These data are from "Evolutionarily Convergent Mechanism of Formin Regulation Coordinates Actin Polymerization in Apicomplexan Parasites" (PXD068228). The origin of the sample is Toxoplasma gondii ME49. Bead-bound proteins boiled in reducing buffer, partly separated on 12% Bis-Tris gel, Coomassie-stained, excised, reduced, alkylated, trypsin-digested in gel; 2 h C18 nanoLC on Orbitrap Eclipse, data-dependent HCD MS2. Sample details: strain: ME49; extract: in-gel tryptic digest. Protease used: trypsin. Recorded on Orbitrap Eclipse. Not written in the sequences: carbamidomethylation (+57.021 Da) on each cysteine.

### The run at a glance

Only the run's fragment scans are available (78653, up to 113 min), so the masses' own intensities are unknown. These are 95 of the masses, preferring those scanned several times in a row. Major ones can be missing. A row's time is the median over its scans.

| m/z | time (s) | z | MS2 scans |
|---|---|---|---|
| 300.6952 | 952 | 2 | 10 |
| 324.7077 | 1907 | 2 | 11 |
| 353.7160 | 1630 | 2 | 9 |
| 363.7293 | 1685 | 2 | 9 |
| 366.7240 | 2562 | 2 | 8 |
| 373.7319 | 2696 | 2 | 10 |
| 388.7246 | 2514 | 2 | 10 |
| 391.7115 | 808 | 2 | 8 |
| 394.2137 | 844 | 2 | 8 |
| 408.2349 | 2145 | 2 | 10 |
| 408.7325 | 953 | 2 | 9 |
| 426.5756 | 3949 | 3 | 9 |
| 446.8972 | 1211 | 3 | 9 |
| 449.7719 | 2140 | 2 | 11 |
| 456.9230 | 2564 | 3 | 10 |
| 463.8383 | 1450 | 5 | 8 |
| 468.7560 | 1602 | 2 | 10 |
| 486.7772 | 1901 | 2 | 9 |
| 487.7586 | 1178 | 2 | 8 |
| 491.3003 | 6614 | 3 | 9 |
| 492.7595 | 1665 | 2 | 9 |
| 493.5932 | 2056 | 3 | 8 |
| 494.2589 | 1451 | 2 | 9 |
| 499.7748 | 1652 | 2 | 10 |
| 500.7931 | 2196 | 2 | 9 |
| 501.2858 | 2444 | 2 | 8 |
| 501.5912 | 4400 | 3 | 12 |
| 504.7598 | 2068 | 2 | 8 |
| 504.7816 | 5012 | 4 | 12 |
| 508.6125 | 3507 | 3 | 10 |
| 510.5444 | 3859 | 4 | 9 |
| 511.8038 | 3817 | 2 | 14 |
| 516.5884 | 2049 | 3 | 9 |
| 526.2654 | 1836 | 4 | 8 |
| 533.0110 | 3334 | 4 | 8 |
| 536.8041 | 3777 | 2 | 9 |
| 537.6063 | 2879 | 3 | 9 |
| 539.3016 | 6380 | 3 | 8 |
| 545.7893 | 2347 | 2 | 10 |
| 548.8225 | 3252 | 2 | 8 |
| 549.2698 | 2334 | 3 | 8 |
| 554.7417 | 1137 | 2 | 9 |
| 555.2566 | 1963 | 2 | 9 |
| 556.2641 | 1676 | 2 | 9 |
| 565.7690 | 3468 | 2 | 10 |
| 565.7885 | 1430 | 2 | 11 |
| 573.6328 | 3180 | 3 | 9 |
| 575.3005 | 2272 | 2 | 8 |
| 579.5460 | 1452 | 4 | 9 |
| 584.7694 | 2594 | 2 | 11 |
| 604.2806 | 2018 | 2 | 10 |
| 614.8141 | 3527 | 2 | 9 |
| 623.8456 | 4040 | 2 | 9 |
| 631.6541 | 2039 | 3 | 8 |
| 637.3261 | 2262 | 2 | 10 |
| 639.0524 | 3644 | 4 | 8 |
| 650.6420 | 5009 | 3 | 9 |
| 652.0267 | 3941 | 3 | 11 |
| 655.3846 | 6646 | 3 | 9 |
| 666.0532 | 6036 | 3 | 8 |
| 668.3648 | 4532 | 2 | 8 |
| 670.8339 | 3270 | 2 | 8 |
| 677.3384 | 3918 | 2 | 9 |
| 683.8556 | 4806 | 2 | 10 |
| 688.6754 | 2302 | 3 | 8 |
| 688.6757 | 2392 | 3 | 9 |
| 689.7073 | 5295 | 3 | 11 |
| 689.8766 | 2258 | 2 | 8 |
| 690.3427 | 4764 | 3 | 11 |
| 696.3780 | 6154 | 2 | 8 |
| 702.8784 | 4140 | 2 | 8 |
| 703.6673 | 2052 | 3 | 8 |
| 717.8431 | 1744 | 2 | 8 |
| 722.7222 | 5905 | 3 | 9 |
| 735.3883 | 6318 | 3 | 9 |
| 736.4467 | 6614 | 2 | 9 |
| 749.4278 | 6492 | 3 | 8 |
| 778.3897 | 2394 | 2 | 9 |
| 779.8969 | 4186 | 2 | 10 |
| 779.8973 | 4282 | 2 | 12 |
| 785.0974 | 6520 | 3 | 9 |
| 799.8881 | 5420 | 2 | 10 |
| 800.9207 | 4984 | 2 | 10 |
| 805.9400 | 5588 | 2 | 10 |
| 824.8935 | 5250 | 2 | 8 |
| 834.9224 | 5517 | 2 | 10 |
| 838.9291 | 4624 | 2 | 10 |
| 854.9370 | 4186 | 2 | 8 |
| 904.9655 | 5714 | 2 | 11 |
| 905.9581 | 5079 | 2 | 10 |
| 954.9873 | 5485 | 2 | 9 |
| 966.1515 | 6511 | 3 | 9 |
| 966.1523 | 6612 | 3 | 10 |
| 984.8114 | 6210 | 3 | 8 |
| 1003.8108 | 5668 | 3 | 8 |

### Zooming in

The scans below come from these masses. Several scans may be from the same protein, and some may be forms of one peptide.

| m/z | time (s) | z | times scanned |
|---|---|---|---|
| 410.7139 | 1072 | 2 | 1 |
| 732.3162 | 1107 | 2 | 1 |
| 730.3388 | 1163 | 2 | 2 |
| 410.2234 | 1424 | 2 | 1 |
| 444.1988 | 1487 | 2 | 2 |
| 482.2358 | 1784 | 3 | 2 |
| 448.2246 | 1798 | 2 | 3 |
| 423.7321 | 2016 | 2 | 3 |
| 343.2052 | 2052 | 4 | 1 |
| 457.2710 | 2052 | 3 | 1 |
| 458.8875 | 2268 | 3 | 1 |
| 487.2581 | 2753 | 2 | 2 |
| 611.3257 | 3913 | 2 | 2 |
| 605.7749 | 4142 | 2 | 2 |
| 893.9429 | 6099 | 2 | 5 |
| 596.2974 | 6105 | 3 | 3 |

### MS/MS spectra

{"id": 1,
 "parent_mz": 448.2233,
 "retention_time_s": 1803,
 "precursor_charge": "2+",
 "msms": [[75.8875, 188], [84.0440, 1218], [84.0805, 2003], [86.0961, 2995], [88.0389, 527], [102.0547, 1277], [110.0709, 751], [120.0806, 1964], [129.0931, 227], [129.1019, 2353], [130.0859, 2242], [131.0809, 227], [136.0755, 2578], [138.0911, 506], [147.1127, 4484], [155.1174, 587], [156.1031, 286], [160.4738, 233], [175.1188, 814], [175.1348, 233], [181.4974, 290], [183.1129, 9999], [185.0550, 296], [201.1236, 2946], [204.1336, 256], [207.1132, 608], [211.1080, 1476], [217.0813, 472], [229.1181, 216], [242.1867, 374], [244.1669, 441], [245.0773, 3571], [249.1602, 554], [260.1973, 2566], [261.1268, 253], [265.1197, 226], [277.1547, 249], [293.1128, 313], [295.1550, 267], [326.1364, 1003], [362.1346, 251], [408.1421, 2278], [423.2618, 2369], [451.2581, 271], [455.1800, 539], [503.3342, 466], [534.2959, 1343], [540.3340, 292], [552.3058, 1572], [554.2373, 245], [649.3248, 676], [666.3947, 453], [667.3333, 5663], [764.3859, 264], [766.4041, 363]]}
Labelled peaks:
y(1): 147.1127
y(2): 260.1973
y(3): 423.2618
y(4): 552.3058
y(5): 667.3333
y(6): 766.4041
b(2): 229.1181
y(1)-H2O: 129.1019
y(1)-NH3: 130.0859
y(2)-H2O: 242.1867
y(4)-H2O: 534.2959
y(5)-H2O: 649.3248
b(2)-H2O: 211.1080
b(3)-H2O: 326.1364
b(4)-H2O: 455.1800
a(1): 102.0547
a(2): 201.1236
internal DE-CO: 217.0813
internal DE: 245.0773
internal YL-CO: 249.1602
internal EY-CO: 265.1197
internal YL: 277.1547
internal EY: 293.1128
internal DEY: 408.1421
immonium E-H2O: 84.0440
immonium K-NH3: 84.0805
immonium L/I: 86.0961
immonium D: 88.0389
immonium Y: 136.0755
Proposed sequence: EVDEYLK
Confidence: 99%
Not ruled out: none

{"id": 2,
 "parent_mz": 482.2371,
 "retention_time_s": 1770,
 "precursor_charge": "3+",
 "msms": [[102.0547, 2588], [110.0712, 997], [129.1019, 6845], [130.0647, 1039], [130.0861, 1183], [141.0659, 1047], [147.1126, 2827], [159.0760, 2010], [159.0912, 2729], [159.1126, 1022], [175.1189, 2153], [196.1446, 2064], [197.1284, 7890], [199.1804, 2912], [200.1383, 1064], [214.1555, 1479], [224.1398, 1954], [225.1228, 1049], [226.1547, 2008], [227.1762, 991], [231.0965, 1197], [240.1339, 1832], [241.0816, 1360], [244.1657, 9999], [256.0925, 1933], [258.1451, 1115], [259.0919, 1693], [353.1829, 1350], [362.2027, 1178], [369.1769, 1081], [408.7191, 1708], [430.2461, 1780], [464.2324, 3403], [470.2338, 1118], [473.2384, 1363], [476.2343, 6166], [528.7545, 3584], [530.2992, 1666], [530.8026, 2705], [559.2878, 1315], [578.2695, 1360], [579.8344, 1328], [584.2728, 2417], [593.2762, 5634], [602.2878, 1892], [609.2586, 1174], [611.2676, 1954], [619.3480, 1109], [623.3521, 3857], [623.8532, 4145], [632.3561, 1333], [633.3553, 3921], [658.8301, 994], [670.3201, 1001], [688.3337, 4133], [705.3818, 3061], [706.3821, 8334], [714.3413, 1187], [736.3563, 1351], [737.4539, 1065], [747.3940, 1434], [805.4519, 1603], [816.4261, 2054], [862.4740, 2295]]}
Labelled peaks:
y(1): 147.1126
y(2): 244.1657
y(3): 430.2461
y(4): 559.2878
y(5): 688.3337
y(6): 816.4261
y(6)²⁺: 408.7191
y(7)²⁺: 473.2384
y(9)²⁺: 602.2878
y(10)²⁺: 658.8301
y(1)-H2O: 129.1019
y(1)-NH3: 130.0861
y(2)-H2O: 226.1547
y(5)-H2O: 670.3201
y(7)-H2O²⁺: 464.2324
y(8)-H2O²⁺: 528.7545
y(9)-H2O²⁺: 593.2762
b(2)-H2O: 224.1398
b(2)-NH3: 225.1228
b(3)-H2O: 353.1829
b(5)-H2O: 611.2676
a(2): 214.1555
precursor-H2O³⁺: 476.2343
immonium E: 102.0547
immonium W: 159.0912
Proposed sequence: QLEEEKEEWPK
Confidence: 99%
Not ruled out: none

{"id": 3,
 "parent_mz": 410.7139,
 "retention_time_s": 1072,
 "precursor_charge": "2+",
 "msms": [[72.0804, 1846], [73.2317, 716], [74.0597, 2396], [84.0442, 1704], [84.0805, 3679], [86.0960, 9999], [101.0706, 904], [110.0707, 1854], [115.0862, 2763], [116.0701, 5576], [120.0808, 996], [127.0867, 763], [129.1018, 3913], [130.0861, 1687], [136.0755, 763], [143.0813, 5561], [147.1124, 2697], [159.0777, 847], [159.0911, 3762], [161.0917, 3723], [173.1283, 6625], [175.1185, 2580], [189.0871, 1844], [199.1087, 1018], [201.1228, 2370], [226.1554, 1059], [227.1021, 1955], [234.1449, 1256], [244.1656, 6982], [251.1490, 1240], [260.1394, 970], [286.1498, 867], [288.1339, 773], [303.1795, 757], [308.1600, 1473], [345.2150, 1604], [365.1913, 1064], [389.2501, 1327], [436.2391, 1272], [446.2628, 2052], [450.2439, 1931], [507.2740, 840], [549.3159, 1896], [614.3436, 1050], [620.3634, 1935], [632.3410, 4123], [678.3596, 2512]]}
Labelled peaks:
y(1): 147.1124
y(2): 244.1656
y(3): 345.2150
y(4): 446.2628
y(5): 632.3410
b(2): 189.0871
y(1)-H2O: 129.1018
y(1)-NH3: 130.0861
y(2)-H2O: 226.1554
y(5)-NH3²⁺: 308.1600
a(2): 161.0917
immonium T: 74.0597
immonium K-NH3: 84.0805
immonium W: 159.0911
Proposed sequence: STWTTPK
Confidence: 99%
Not ruled out: none

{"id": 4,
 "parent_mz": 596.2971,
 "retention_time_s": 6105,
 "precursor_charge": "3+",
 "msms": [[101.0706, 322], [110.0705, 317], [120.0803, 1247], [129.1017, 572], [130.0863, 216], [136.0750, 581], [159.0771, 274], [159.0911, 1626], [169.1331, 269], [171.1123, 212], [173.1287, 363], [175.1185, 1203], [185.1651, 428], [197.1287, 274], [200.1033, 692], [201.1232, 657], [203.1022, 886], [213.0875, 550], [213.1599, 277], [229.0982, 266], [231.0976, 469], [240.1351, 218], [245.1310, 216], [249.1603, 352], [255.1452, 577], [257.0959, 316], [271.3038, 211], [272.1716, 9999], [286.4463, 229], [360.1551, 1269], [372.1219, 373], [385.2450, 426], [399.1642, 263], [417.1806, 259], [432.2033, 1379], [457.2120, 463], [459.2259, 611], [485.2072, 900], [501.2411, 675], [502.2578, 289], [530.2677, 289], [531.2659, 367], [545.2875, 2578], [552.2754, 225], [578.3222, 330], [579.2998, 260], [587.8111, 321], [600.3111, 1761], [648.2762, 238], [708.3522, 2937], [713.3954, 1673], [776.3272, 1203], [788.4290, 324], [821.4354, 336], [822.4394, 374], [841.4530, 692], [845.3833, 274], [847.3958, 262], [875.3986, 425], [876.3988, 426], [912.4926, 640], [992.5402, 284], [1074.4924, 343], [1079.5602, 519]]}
Labelled peaks:
y(1): 175.1185
y(2): 272.1716
y(4): 501.2411
y(5): 600.3111
y(6): 713.3954
y(7): 841.4530
y(8): 912.4926
b(2): 231.0976
b(3): 417.1806
b(6): 776.3272
b(7): 875.3986
b(9): 1074.4924
y(2)-NH3: 255.1452
b(2)-H2O: 213.0875
b(3)-H2O: 399.1642
a(2): 203.1022
a(7): 847.3958
internal VA: 171.1123
internal IV-CO: 185.1651
internal AQ: 200.1033
internal IV: 213.1599
internal PDF: 360.1551
internal PDFV: 459.2259
immonium Q: 101.0706
immonium F: 120.0803
immonium W: 159.0911
b(7) 13C: 876.3988
Proposed sequence: TEWPDFVAQIVNDPR
Confidence: 99%
Not ruled out: none

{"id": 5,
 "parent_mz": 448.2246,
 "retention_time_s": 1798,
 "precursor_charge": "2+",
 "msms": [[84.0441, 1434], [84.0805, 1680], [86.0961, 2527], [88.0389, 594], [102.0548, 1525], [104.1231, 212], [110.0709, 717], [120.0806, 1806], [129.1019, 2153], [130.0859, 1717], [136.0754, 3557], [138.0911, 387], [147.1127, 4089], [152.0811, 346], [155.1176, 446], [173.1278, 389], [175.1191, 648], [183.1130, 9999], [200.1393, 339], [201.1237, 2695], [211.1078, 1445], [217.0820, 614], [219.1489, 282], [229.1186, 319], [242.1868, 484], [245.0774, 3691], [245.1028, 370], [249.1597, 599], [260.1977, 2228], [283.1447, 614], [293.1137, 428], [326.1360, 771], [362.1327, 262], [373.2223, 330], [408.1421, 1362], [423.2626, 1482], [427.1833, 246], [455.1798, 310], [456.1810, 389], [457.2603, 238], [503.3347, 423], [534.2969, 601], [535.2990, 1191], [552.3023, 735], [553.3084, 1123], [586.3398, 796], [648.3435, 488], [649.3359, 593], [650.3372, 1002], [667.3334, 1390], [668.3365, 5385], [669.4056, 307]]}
Same precursor as scan 1 and at about the same time. Shared peaks include that scan's b(2), y(1), y(2), y(3), y(4) and y(5).
Labelled peaks:
y(1): 147.1127
y(2): 260.1977
y(3): 423.2626
y(4): 552.3023
y(5): 667.3334
b(2): 229.1186
y(1)-H2O: 129.1019
y(1)-NH3: 130.0859
y(2)-H2O: 242.1868
y(4)-H2O: 534.2969
b(2)-H2O: 211.1078
b(3)-H2O: 326.1360
b(4)-H2O: 455.1798
a(1): 102.0548
a(2): 201.1237
internal DEY: 408.1421
immonium E-H2O: 84.0441
immonium K-NH3: 84.0805
immonium L/I: 86.0961
immonium D: 88.0389
immonium Y: 136.0754
Proposed sequence: EVDEYLK
Confidence: 99%
Not ruled out: none

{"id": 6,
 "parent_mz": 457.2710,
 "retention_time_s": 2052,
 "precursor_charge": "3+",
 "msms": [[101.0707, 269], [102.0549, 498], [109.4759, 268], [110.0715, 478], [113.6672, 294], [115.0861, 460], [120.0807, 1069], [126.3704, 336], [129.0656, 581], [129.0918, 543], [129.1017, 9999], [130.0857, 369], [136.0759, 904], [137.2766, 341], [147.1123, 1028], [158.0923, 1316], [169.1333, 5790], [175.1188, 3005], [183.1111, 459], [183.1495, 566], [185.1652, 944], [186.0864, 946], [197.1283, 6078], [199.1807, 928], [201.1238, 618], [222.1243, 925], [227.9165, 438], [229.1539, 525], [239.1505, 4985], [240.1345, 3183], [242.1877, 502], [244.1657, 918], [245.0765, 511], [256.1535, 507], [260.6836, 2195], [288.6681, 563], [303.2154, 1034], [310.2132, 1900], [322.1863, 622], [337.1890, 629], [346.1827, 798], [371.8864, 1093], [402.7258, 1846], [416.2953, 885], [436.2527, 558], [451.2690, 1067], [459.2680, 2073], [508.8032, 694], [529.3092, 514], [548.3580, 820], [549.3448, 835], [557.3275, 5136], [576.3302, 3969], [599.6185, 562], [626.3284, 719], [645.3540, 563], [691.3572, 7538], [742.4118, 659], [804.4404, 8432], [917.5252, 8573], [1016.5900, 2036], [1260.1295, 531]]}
Labelled peaks:
y(1): 175.1188
y(2): 303.2154
y(3): 416.2953
y(4): 576.3302
y(4)²⁺: 288.6681
y(5): 691.3572
y(5)²⁺: 346.1827
y(6): 804.4404
y(6)²⁺: 402.7258
y(7): 917.5252
y(7)²⁺: 459.2680
y(8): 1016.5900
y(8)²⁺: 508.8032
y(9)²⁺: 557.3275
y(9)³⁺: 371.8864
y(1)-NH3: 158.0923
b(2)-H2O: 239.1505
b(2)-NH3: 240.1345
b(2)-H2O²⁺: 120.0807
b(3)-NH3: 337.1890
b(4)-NH3: 436.2527
b(5)-H2O: 548.3580
b(5)-NH3: 549.3448
a(1): 101.0707
precursor-H2O³⁺: 451.2690
internal PV-CO: 169.1333
internal PV: 197.1283
internal LK: 242.1877
internal PVI: 310.2132
Proposed sequence: QKPVILDCLKR
Confidence: 99%
Not ruled out: none

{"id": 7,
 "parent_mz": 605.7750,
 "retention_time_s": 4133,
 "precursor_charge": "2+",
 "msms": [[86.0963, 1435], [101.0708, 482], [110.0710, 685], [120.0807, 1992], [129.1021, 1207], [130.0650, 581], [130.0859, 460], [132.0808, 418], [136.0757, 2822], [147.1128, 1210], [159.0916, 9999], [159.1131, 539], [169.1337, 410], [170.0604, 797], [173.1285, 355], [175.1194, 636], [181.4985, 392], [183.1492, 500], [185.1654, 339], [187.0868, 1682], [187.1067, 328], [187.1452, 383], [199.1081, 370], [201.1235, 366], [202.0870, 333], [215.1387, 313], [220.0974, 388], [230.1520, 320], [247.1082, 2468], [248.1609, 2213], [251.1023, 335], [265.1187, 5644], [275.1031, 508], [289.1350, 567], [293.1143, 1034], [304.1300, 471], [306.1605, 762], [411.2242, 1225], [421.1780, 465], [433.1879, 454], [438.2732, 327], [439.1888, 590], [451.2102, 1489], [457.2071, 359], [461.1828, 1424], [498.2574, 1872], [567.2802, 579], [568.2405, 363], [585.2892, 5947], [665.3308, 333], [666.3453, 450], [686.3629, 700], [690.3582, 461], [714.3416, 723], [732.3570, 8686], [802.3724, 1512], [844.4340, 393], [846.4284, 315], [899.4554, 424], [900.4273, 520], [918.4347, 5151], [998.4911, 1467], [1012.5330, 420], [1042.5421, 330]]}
Labelled peaks:
y(1): 147.1128
y(2): 248.1609
y(3): 411.2242
y(4): 498.2574
y(5): 585.2892
y(6): 732.3570
y(7): 918.4347
b(2): 293.1143
y(1)-H2O: 129.1021
y(1)-NH3: 130.0859
y(2)-H2O: 230.1520
y(5)-H2O: 567.2802
y(6)-H2O: 714.3416
y(7)-H2O: 900.4273
y(7)-NH3²⁺: 451.2102
b(2)-H2O: 275.1031
b(3)-H2O: 461.1828
a(2): 265.1187
internal SY: 251.1023
immonium F: 120.0807
immonium Y: 136.0757
immonium W: 159.0916
Proposed sequence: EYWFSSYTK
Confidence: 99%
Not ruled out: none

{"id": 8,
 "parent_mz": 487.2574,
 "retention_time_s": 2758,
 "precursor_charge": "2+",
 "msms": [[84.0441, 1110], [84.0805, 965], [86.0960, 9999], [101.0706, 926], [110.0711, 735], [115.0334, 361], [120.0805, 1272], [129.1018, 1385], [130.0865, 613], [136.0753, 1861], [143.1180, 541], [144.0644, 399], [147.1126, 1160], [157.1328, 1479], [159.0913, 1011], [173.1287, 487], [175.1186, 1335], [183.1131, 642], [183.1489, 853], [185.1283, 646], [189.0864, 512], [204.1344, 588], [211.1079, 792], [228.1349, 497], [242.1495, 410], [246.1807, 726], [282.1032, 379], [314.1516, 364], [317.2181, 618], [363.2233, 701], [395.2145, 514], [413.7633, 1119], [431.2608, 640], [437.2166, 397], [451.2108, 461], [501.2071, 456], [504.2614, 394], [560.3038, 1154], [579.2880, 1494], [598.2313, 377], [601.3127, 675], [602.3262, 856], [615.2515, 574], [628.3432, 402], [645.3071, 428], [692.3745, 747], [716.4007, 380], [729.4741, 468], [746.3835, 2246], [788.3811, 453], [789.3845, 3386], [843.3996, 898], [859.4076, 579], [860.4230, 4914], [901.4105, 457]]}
Labelled peaks:
y(1): 147.1126
y(2): 246.1807
y(3): 317.2181
y(4): 431.2608
y(5): 560.3038
y(6): 746.3835
y(7): 860.4230
b(2): 228.1349
y(1)-H2O: 129.1018
y(1)-NH3: 130.0865
y(7)-NH3: 843.3996
b(2)-NH3: 211.1079
internal WENA: 501.2071
immonium E-H2O: 84.0441
immonium K-NH3: 84.0805
immonium L/I: 86.0960
immonium W: 159.0913
Proposed sequence: INWENAVK
Confidence: 99%
Not ruled out: none

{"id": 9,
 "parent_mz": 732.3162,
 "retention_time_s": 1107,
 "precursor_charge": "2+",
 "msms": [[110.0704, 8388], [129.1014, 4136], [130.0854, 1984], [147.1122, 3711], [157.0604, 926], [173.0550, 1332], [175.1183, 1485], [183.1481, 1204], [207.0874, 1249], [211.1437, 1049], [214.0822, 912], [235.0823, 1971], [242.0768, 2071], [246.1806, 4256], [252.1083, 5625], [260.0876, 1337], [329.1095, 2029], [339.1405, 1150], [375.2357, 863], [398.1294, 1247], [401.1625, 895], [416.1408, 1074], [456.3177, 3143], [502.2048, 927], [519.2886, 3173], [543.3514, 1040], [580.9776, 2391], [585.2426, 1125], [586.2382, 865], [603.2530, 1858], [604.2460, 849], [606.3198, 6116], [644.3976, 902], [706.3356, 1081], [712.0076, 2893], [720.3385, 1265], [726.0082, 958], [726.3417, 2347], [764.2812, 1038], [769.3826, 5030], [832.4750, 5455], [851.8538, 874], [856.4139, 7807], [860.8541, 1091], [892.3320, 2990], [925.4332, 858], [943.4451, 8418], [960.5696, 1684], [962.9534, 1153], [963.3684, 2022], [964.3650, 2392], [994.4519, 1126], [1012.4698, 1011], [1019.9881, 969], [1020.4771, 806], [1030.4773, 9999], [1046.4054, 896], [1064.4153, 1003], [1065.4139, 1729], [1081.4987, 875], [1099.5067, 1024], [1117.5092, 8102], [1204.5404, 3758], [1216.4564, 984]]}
Labelled peaks:
y(1): 175.1183
y(3): 375.2357
y(5): 519.2886
y(6): 606.3198
y(7): 769.3826
y(8): 856.4139
y(9): 943.4451
y(10): 1030.4773
y(11): 1117.5092
y(12): 1204.5404
b(2): 173.0550
b(3): 260.0876
y(9)-H2O: 925.4332
y(10)-H2O: 1012.4698
y(11)-H2O: 1099.5067
b(3)-H2O: 242.0768
b(4)-H2O: 329.1095
b(5)-H2O: 416.1408
Proposed sequence: DGSSSSSSYSGSSLR
Confidence: 99%
Not ruled out: none

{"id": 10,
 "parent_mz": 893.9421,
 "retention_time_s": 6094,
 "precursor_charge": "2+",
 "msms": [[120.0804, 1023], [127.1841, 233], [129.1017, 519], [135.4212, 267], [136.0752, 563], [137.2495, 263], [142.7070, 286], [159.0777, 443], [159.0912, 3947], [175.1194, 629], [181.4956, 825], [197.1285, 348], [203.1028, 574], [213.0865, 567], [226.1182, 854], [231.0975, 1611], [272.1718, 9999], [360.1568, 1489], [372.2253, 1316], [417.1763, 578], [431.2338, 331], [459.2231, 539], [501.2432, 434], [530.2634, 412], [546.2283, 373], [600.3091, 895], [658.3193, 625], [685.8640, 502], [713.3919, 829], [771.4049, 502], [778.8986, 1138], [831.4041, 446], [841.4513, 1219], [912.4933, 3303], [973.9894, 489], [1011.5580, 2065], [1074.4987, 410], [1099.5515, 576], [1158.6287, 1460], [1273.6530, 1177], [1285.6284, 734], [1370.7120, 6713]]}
Same neutral mass as scan 4, in a different charge state and at about the same time. Shared peaks include that scan's b(9), y(1), y(2), y(4), y(5), y(6), y(7) and y(8).
Labelled peaks:
y(1): 175.1194
y(2): 272.1718
y(4): 501.2432
y(5): 600.3091
y(6): 713.3919
y(7): 841.4513
y(8): 912.4933
y(9): 1011.5580
y(10): 1158.6287
y(11): 1273.6530
y(12): 1370.7120
y(12)²⁺: 685.8640
y(13)²⁺: 778.8986
b(2): 231.0975
b(3): 417.1763
b(9): 1074.4987
b(2)-H2O: 213.0865
a(2): 203.1028
internal PDF: 360.1568
internal PDFV: 459.2231
internal PDFVA: 530.2634
internal PDFVAQ: 658.3193
immonium F: 120.0804
immonium W: 159.0912
Proposed sequence: TEWPDFVAQIVNDPR
Confidence: 99%
Not ruled out: none

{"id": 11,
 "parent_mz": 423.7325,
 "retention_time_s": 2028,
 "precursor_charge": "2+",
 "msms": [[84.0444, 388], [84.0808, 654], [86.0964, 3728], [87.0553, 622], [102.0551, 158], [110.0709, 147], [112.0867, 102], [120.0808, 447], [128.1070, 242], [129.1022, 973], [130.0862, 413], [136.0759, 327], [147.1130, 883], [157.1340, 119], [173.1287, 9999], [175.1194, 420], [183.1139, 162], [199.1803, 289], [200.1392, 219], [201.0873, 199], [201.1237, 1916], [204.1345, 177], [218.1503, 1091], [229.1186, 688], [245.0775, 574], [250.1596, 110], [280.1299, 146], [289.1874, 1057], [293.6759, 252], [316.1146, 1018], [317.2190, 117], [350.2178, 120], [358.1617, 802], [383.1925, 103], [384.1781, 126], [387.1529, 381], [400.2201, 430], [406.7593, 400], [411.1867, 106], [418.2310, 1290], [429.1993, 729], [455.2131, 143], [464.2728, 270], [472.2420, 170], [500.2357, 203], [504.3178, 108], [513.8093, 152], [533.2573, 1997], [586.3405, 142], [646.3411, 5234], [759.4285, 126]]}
Labelled peaks:
y(1): 147.1130
y(2): 218.1503
y(3): 289.1874
y(4): 418.2310
y(5): 533.2573
y(6): 646.3411
y(7): 759.4285
b(2): 201.1237
y(1)-H2O: 129.1022
y(1)-NH3: 130.0862
y(2)-H2O: 200.1392
y(4)-H2O: 400.2201
b(2)-H2O: 183.1139
a(2): 173.1287
internal EA: 201.0873
internal LD: 229.1186
internal DE: 245.0775
internal DEA: 316.1146
internal LDE: 358.1617
internal DEAA: 387.1529
internal LDEA: 429.1993
immonium E-H2O: 84.0444
immonium K-NH3: 84.0808
immonium L/I: 86.0964
immonium E: 102.0551
Proposed sequence: SLLDEAAK
Confidence: 99%
Not ruled out: none

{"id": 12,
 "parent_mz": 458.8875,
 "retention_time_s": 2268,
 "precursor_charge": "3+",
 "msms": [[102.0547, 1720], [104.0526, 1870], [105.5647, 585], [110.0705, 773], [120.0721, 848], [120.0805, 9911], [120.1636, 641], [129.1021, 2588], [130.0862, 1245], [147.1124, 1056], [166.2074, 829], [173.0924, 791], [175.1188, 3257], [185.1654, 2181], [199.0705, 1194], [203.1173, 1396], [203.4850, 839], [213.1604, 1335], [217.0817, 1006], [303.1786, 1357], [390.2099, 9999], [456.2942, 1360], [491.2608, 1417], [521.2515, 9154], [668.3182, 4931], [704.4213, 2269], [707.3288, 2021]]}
Labelled peaks:
y(1): 175.1188
y(2): 303.1786
y(3): 390.2099
y(4): 521.2515
y(5): 668.3182
b(4): 491.2608
b(6): 707.3288
b(2)-H2O²⁺: 120.0805
internal SE-H2O: 199.0705
internal SE: 217.0817
immonium E: 102.0547
immonium M: 104.0526
Proposed sequence: KQSFSEFMSQR
Confidence: 99%
Not ruled out: none

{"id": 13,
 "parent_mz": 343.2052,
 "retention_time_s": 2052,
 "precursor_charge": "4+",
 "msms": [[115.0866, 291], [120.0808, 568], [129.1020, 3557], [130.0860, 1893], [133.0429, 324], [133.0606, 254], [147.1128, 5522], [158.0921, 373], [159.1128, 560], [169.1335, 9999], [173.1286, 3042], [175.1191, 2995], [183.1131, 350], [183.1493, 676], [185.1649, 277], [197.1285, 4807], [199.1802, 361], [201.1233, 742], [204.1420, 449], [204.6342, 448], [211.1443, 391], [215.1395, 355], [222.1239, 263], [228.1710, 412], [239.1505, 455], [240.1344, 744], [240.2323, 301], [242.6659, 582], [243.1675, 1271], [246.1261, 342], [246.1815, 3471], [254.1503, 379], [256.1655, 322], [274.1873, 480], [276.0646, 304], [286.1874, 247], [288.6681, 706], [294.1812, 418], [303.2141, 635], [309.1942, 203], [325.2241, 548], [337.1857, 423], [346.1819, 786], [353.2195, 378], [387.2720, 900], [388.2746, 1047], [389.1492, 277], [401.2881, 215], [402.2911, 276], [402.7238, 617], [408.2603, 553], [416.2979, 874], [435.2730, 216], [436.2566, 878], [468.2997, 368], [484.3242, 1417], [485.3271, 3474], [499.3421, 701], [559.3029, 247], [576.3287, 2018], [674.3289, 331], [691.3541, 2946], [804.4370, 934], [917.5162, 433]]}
Same neutral mass as scan 6, in a different charge state and at about the same time. The peaks in common include scan 6's y(3), y(4), y(4)²⁺, y(5), y(5)²⁺, y(6), y(6)²⁺ and y(7).
Labelled peaks:
y(1): 175.1191
y(2): 303.2141
y(3): 416.2979
y(4): 576.3287
y(4)²⁺: 288.6681
y(5): 691.3541
y(5)²⁺: 346.1819
y(6): 804.4370
y(6)²⁺: 402.7238
y(7): 917.5162
y(1)-NH3: 158.0921
y(2)-NH3: 286.1874
y(4)-NH3: 559.3029
y(5)-NH3: 674.3289
b(2)-H2O: 239.1505
b(2)-NH3: 240.1344
b(2)-H2O²⁺: 120.0808
b(3)-NH3: 337.1857
b(4)-H2O: 435.2730
b(4)-NH3: 436.2566
internal KPV: 325.2241
internal LDC: 389.1492
immonium C(cam): 133.0429
Proposed sequence: QKPVILDCLKR
Confidence: 99%
Not ruled out: none

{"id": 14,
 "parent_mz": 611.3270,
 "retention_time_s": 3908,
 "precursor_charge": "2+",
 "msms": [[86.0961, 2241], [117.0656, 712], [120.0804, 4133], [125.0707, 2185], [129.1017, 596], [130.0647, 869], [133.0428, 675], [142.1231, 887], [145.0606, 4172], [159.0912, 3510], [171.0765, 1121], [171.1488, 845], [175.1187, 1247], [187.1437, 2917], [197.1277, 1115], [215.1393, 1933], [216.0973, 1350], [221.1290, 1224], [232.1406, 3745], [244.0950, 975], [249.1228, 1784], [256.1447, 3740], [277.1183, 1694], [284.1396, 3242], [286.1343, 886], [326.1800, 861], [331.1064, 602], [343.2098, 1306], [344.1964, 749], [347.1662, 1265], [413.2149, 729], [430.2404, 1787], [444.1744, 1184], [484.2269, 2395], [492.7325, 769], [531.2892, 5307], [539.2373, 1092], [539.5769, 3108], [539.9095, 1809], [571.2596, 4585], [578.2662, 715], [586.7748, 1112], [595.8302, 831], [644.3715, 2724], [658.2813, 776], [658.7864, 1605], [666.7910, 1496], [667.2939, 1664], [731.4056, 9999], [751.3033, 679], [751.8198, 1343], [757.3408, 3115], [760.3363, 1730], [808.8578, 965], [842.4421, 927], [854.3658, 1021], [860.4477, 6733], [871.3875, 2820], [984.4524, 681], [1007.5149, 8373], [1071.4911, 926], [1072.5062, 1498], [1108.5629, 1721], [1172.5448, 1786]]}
Labelled peaks:
y(1): 175.1187
y(3): 343.2098
y(4): 430.2404
y(5): 531.2892
y(6): 644.3715
y(7): 731.4056
y(8): 860.4477
y(9): 1007.5149
y(10): 1108.5629
b(2): 215.1393
y(3)-NH3: 326.1800
y(4)-NH3: 413.2149
y(8)-H2O: 842.4421
b(2)-H2O: 197.1277
b(3)-H2O: 344.1964
a(2): 187.1437
internal TF-CO: 221.1290
internal TF: 249.1228
internal FE: 277.1183
immonium L/I: 86.0961
immonium F: 120.0804
Proposed sequence: LTFESLTSPAR
Confidence: 99%
Not ruled out: none
Probably co-isolated: SGAPWCTSLNWSHDGR [z=3] - b(2) 145.0606, b(3) 216.0973, y(2) 232.1406, y(3) 347.1662, y(4) 484.2269, y(5) 571.2596, y(6) 757.3408, y(9) 1071.4911, y(10) 1172.5448

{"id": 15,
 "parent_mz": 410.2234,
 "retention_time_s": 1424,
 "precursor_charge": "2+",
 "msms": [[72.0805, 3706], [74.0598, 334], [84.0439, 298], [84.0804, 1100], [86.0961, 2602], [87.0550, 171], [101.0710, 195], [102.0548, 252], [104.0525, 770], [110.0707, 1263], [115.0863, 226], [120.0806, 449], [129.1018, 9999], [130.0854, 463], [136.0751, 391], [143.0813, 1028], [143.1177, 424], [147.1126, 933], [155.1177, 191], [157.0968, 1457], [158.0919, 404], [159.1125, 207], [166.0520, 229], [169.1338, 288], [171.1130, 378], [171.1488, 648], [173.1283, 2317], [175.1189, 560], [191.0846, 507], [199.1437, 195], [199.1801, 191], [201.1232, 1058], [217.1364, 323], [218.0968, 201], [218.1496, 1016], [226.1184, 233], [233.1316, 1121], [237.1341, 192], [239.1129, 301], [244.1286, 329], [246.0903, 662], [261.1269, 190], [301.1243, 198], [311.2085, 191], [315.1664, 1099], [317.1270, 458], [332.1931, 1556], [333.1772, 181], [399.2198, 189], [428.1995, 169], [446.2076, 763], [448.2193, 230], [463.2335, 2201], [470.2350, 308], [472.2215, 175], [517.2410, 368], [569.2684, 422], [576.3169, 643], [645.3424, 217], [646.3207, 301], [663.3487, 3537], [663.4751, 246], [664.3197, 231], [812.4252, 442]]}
Labelled peaks:
y(1): 147.1126
y(2): 218.1496
y(3): 332.1931
y(4): 463.2335
y(5): 576.3169
y(6): 663.3487
b(2): 157.0968
b(3): 244.1286
y(1)-NH3: 130.0854
y(2)-NH3: 201.1232
y(3)-NH3: 315.1664
y(4)-NH3: 446.2076
y(6)-H2O: 645.3424
y(6)-NH3: 646.3207
b(3)-H2O: 226.1184
a(2): 129.1018
internal MN-CO: 218.0968
internal MN: 246.0903
internal MNA: 317.1270
immonium V: 72.0805
immonium K-NH3: 84.0804
immonium L/I: 86.0961
immonium N: 87.0550
immonium M: 104.0525
Proposed sequence: GVSLMNAK
Confidence: 99%
Not ruled out: none

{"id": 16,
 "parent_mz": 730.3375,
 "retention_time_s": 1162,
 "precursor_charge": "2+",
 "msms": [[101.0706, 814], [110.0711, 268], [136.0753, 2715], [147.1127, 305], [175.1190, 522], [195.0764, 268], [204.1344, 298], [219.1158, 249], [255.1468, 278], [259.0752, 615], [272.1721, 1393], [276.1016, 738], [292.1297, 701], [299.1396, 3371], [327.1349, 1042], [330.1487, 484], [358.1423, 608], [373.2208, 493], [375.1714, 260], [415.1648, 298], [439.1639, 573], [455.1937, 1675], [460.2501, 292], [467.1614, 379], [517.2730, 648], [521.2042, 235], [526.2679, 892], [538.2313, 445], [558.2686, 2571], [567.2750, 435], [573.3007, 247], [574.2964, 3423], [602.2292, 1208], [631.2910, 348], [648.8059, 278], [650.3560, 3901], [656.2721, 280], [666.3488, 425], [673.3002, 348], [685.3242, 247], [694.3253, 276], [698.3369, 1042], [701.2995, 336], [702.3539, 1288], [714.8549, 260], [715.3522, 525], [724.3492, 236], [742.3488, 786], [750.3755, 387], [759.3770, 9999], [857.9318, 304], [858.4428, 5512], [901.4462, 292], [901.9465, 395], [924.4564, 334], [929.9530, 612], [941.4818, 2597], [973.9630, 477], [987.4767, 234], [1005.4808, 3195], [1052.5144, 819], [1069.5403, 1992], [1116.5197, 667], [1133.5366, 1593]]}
Labelled peaks:
y(1): 175.1190
y(2): 272.1721
y(3): 373.2208
y(4): 460.2501
y(5): 517.2730
y(6): 574.2964
y(7): 702.3539
y(8): 759.3770
y(9): 858.4428
y(10): 1005.4808
y(11): 1133.5366
y(11)²⁺: 567.2750
y(12)²⁺: 648.8059
b(2): 327.1349
b(3): 455.1937
b(4): 602.2292
b(5): 701.2995
y(2)-NH3: 255.1468
y(7)-NH3: 685.3242
y(8)-NH3: 742.3488
y(10)-CH4SO: 941.4818
y(10)-H2O: 987.4767
y(11)-CH4SO: 1069.5403
y(11)-NH3: 1116.5197
y(11)-H2O²⁺: 558.2686
b(4)-CH4SO: 538.2313
b(6)-CH4SO: 694.3253
a(2): 299.1396
a(5): 673.3002
precursor-CH4SO²⁺: 698.3369
internal QM[Oxidation]: 276.1016
internal YQ: 292.1297
internal QM[Oxidation]V: 375.1714
internal YQM[Oxidation]: 439.1639
immonium Q: 101.0706
immonium Y: 136.0753
Proposed sequence: YYQM[Oxidation]VGQGGSTPR
Confidence: 99%
Not ruled out: none

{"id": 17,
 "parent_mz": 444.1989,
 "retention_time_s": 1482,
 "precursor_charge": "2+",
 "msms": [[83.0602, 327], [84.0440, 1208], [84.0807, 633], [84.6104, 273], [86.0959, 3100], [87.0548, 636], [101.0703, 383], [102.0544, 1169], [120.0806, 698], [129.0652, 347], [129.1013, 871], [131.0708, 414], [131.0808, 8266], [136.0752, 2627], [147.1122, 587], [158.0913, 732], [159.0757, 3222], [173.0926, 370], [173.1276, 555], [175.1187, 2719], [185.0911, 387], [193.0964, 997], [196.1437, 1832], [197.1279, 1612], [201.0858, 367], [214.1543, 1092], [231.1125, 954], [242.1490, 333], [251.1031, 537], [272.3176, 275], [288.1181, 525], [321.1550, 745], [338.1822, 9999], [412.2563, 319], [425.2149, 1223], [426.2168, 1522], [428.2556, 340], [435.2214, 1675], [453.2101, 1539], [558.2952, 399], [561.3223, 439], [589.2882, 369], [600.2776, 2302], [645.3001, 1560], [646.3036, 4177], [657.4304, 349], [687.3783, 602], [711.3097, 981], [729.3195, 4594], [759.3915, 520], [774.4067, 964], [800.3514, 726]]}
Labelled peaks:
y(1): 175.1187
y(2): 338.1822
y(3): 453.2101
y(4): 600.2776
y(5): 729.3195
y(6): 800.3514
b(2): 159.0757
b(3): 288.1181
y(1)-NH3: 158.0913
y(2)-NH3: 321.1550
y(5)-H2O: 711.3097
a(2): 131.0808
internal AE-CO: 173.0926
internal AE: 201.0858
immonium E-H2O: 84.0440
immonium E: 102.0544
immonium F: 120.0806
immonium Y: 136.0752
Proposed sequence: SAEFDYR
Confidence: 99%
Not ruled out: none

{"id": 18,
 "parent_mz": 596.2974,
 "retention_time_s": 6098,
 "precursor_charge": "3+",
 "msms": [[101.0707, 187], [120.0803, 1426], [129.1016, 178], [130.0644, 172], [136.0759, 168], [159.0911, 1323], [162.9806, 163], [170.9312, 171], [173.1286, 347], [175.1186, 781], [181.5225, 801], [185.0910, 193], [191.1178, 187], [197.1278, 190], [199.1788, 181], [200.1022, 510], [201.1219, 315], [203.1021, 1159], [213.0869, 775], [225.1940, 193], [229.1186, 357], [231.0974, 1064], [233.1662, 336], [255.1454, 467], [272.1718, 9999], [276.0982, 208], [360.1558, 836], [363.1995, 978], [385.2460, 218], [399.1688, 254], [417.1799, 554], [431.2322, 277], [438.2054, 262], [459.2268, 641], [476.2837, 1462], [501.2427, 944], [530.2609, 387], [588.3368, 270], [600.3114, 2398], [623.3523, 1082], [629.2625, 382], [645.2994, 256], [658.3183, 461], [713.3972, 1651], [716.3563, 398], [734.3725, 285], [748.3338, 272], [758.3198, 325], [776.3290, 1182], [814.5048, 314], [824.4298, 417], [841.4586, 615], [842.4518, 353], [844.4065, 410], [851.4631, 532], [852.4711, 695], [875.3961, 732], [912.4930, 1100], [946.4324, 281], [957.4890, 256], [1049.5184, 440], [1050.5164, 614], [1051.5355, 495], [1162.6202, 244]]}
The same neutral mass as scan 10, at another charge and at about the same time. The peaks in common include that scan's b(3), y(1), y(2), y(4), y(5), y(6), y(7) and y(8).
Labelled peaks:
y(1): 175.1186
y(2): 272.1718
y(4): 501.2427
y(5): 600.3114
y(6): 713.3972
y(7): 841.4586
y(8): 912.4930
b(2): 231.0974
b(3): 417.1799
b(5): 629.2625
b(6): 776.3290
b(7): 875.3961
b(8): 946.4324
y(2)-NH3: 255.1454
y(7)-NH3: 824.4298
b(2)-H2O: 213.0869
b(3)-H2O: 399.1688
b(6)-H2O: 758.3198
a(2): 203.1021
a(6): 748.3338
internal AQ: 200.1022
internal PDF: 360.1558
internal PDFV: 459.2268
internal PDFVA: 530.2609
internal PDFVAQ: 658.3183
immonium Q: 101.0707
immonium F: 120.0803
immonium W: 159.0911
Proposed sequence: TEWPDFVAQIVNDPR
Confidence: 99%
Not ruled out: none
Probably co-isolated: DKLEFTSLDLFLSTR [z=3] - y(3) 363.1995, y(4) 476.2837, y(5) 623.3523, b(6) 734.3725, y(7) 851.4631, b(9) 1049.5184

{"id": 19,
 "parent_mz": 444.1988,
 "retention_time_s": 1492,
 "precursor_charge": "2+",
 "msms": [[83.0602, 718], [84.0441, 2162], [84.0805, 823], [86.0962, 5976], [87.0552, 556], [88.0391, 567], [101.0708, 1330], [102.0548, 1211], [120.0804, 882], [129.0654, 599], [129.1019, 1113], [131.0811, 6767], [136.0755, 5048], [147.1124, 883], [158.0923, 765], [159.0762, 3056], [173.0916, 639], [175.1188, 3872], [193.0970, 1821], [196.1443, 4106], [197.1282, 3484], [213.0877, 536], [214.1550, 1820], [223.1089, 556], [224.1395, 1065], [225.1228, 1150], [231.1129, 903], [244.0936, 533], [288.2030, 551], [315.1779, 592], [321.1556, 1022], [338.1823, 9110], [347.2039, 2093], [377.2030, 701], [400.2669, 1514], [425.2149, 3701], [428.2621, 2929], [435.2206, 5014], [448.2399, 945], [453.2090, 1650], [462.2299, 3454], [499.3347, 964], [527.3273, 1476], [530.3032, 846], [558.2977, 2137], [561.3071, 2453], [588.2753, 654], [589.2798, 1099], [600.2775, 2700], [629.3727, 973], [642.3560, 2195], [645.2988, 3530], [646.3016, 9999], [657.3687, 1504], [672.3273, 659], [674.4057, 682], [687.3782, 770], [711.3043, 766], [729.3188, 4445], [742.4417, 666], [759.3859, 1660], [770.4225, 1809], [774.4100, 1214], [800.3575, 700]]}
The same precursor as scan 17 and at about the same time. Shared peaks include that scan's b(2), y(1), y(2), y(3), y(4), y(5) and y(6).
Labelled peaks:
y(1): 175.1188
y(2): 338.1823
y(3): 453.2090
y(4): 600.2775
y(5): 729.3188
y(6): 800.3575
b(2): 159.0762
y(1)-NH3: 158.0923
y(2)-NH3: 321.1556
y(5)-H2O: 711.3043
a(2): 131.0811
immonium E-H2O: 84.0441
immonium D: 88.0391
immonium E: 102.0548
immonium F: 120.0804
immonium Y: 136.0755
Proposed sequence: SAEFDYR
Confidence: 99%
Not ruled out: none

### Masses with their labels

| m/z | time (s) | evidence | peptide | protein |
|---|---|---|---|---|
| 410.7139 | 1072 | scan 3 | STWTTPK | WW domain protein (A0A125YQ80) |
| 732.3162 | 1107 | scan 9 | DGSSSSSSYSGSSLR | WW domain protein (A0A125YQ80) |
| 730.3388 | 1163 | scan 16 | YYQM[Oxidation]VGQGGSTPR | WW domain protein (A0A125YQ80) |
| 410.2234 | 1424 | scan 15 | GVSLMNAK | WW domain protein (A0A125YQ80) |
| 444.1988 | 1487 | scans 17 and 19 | SAEFDYR | WW domain protein (A0A125YQ80) |
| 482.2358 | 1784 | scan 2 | QLEEEKEEWPK | WW domain protein (A0A125YQ80) |
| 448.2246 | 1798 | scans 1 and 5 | EVDEYLK | WW domain protein (A0A125YQ80) |
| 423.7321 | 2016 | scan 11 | SLLDEAAK | WW domain protein (A0A125YQ80) |
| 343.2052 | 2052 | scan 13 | QKPVILDCLKR | WW domain protein (A0A125YQ80) |
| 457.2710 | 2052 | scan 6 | QKPVILDCLKR | WW domain protein (A0A125YQ80) |
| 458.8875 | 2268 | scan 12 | KQSFSEFMSQR | WW domain protein (A0A125YQ80) |
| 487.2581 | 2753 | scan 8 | INWENAVK | WW domain protein (A0A125YQ80) |
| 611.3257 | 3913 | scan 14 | LTFESLTSPAR | WW domain protein (A0A125YQ80) |
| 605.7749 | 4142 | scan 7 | EYWFSSYTK | WW domain protein (A0A125YQ80) |
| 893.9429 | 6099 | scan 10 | TEWPDFVAQIVNDPR | WW domain protein (A0A125YQ80) |
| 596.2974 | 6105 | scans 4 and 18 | TEWPDFVAQIVNDPR | WW domain protein (A0A125YQ80) |

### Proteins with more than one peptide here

- Scans 1, 2, 3, 4, 5, 6, 7, 8, 9, 10, 11, 12, 13, 14, 15, 16, 17, 18 and 19: 14 peptides of WW domain protein (TGME49_306220, A0A125YQ80). These scans cover residues 144-152, 154-178, 202-209, 229-239, 333-339, 399-406, 414-441, 458-468, 495-513 and 597-611 of its 675 residues.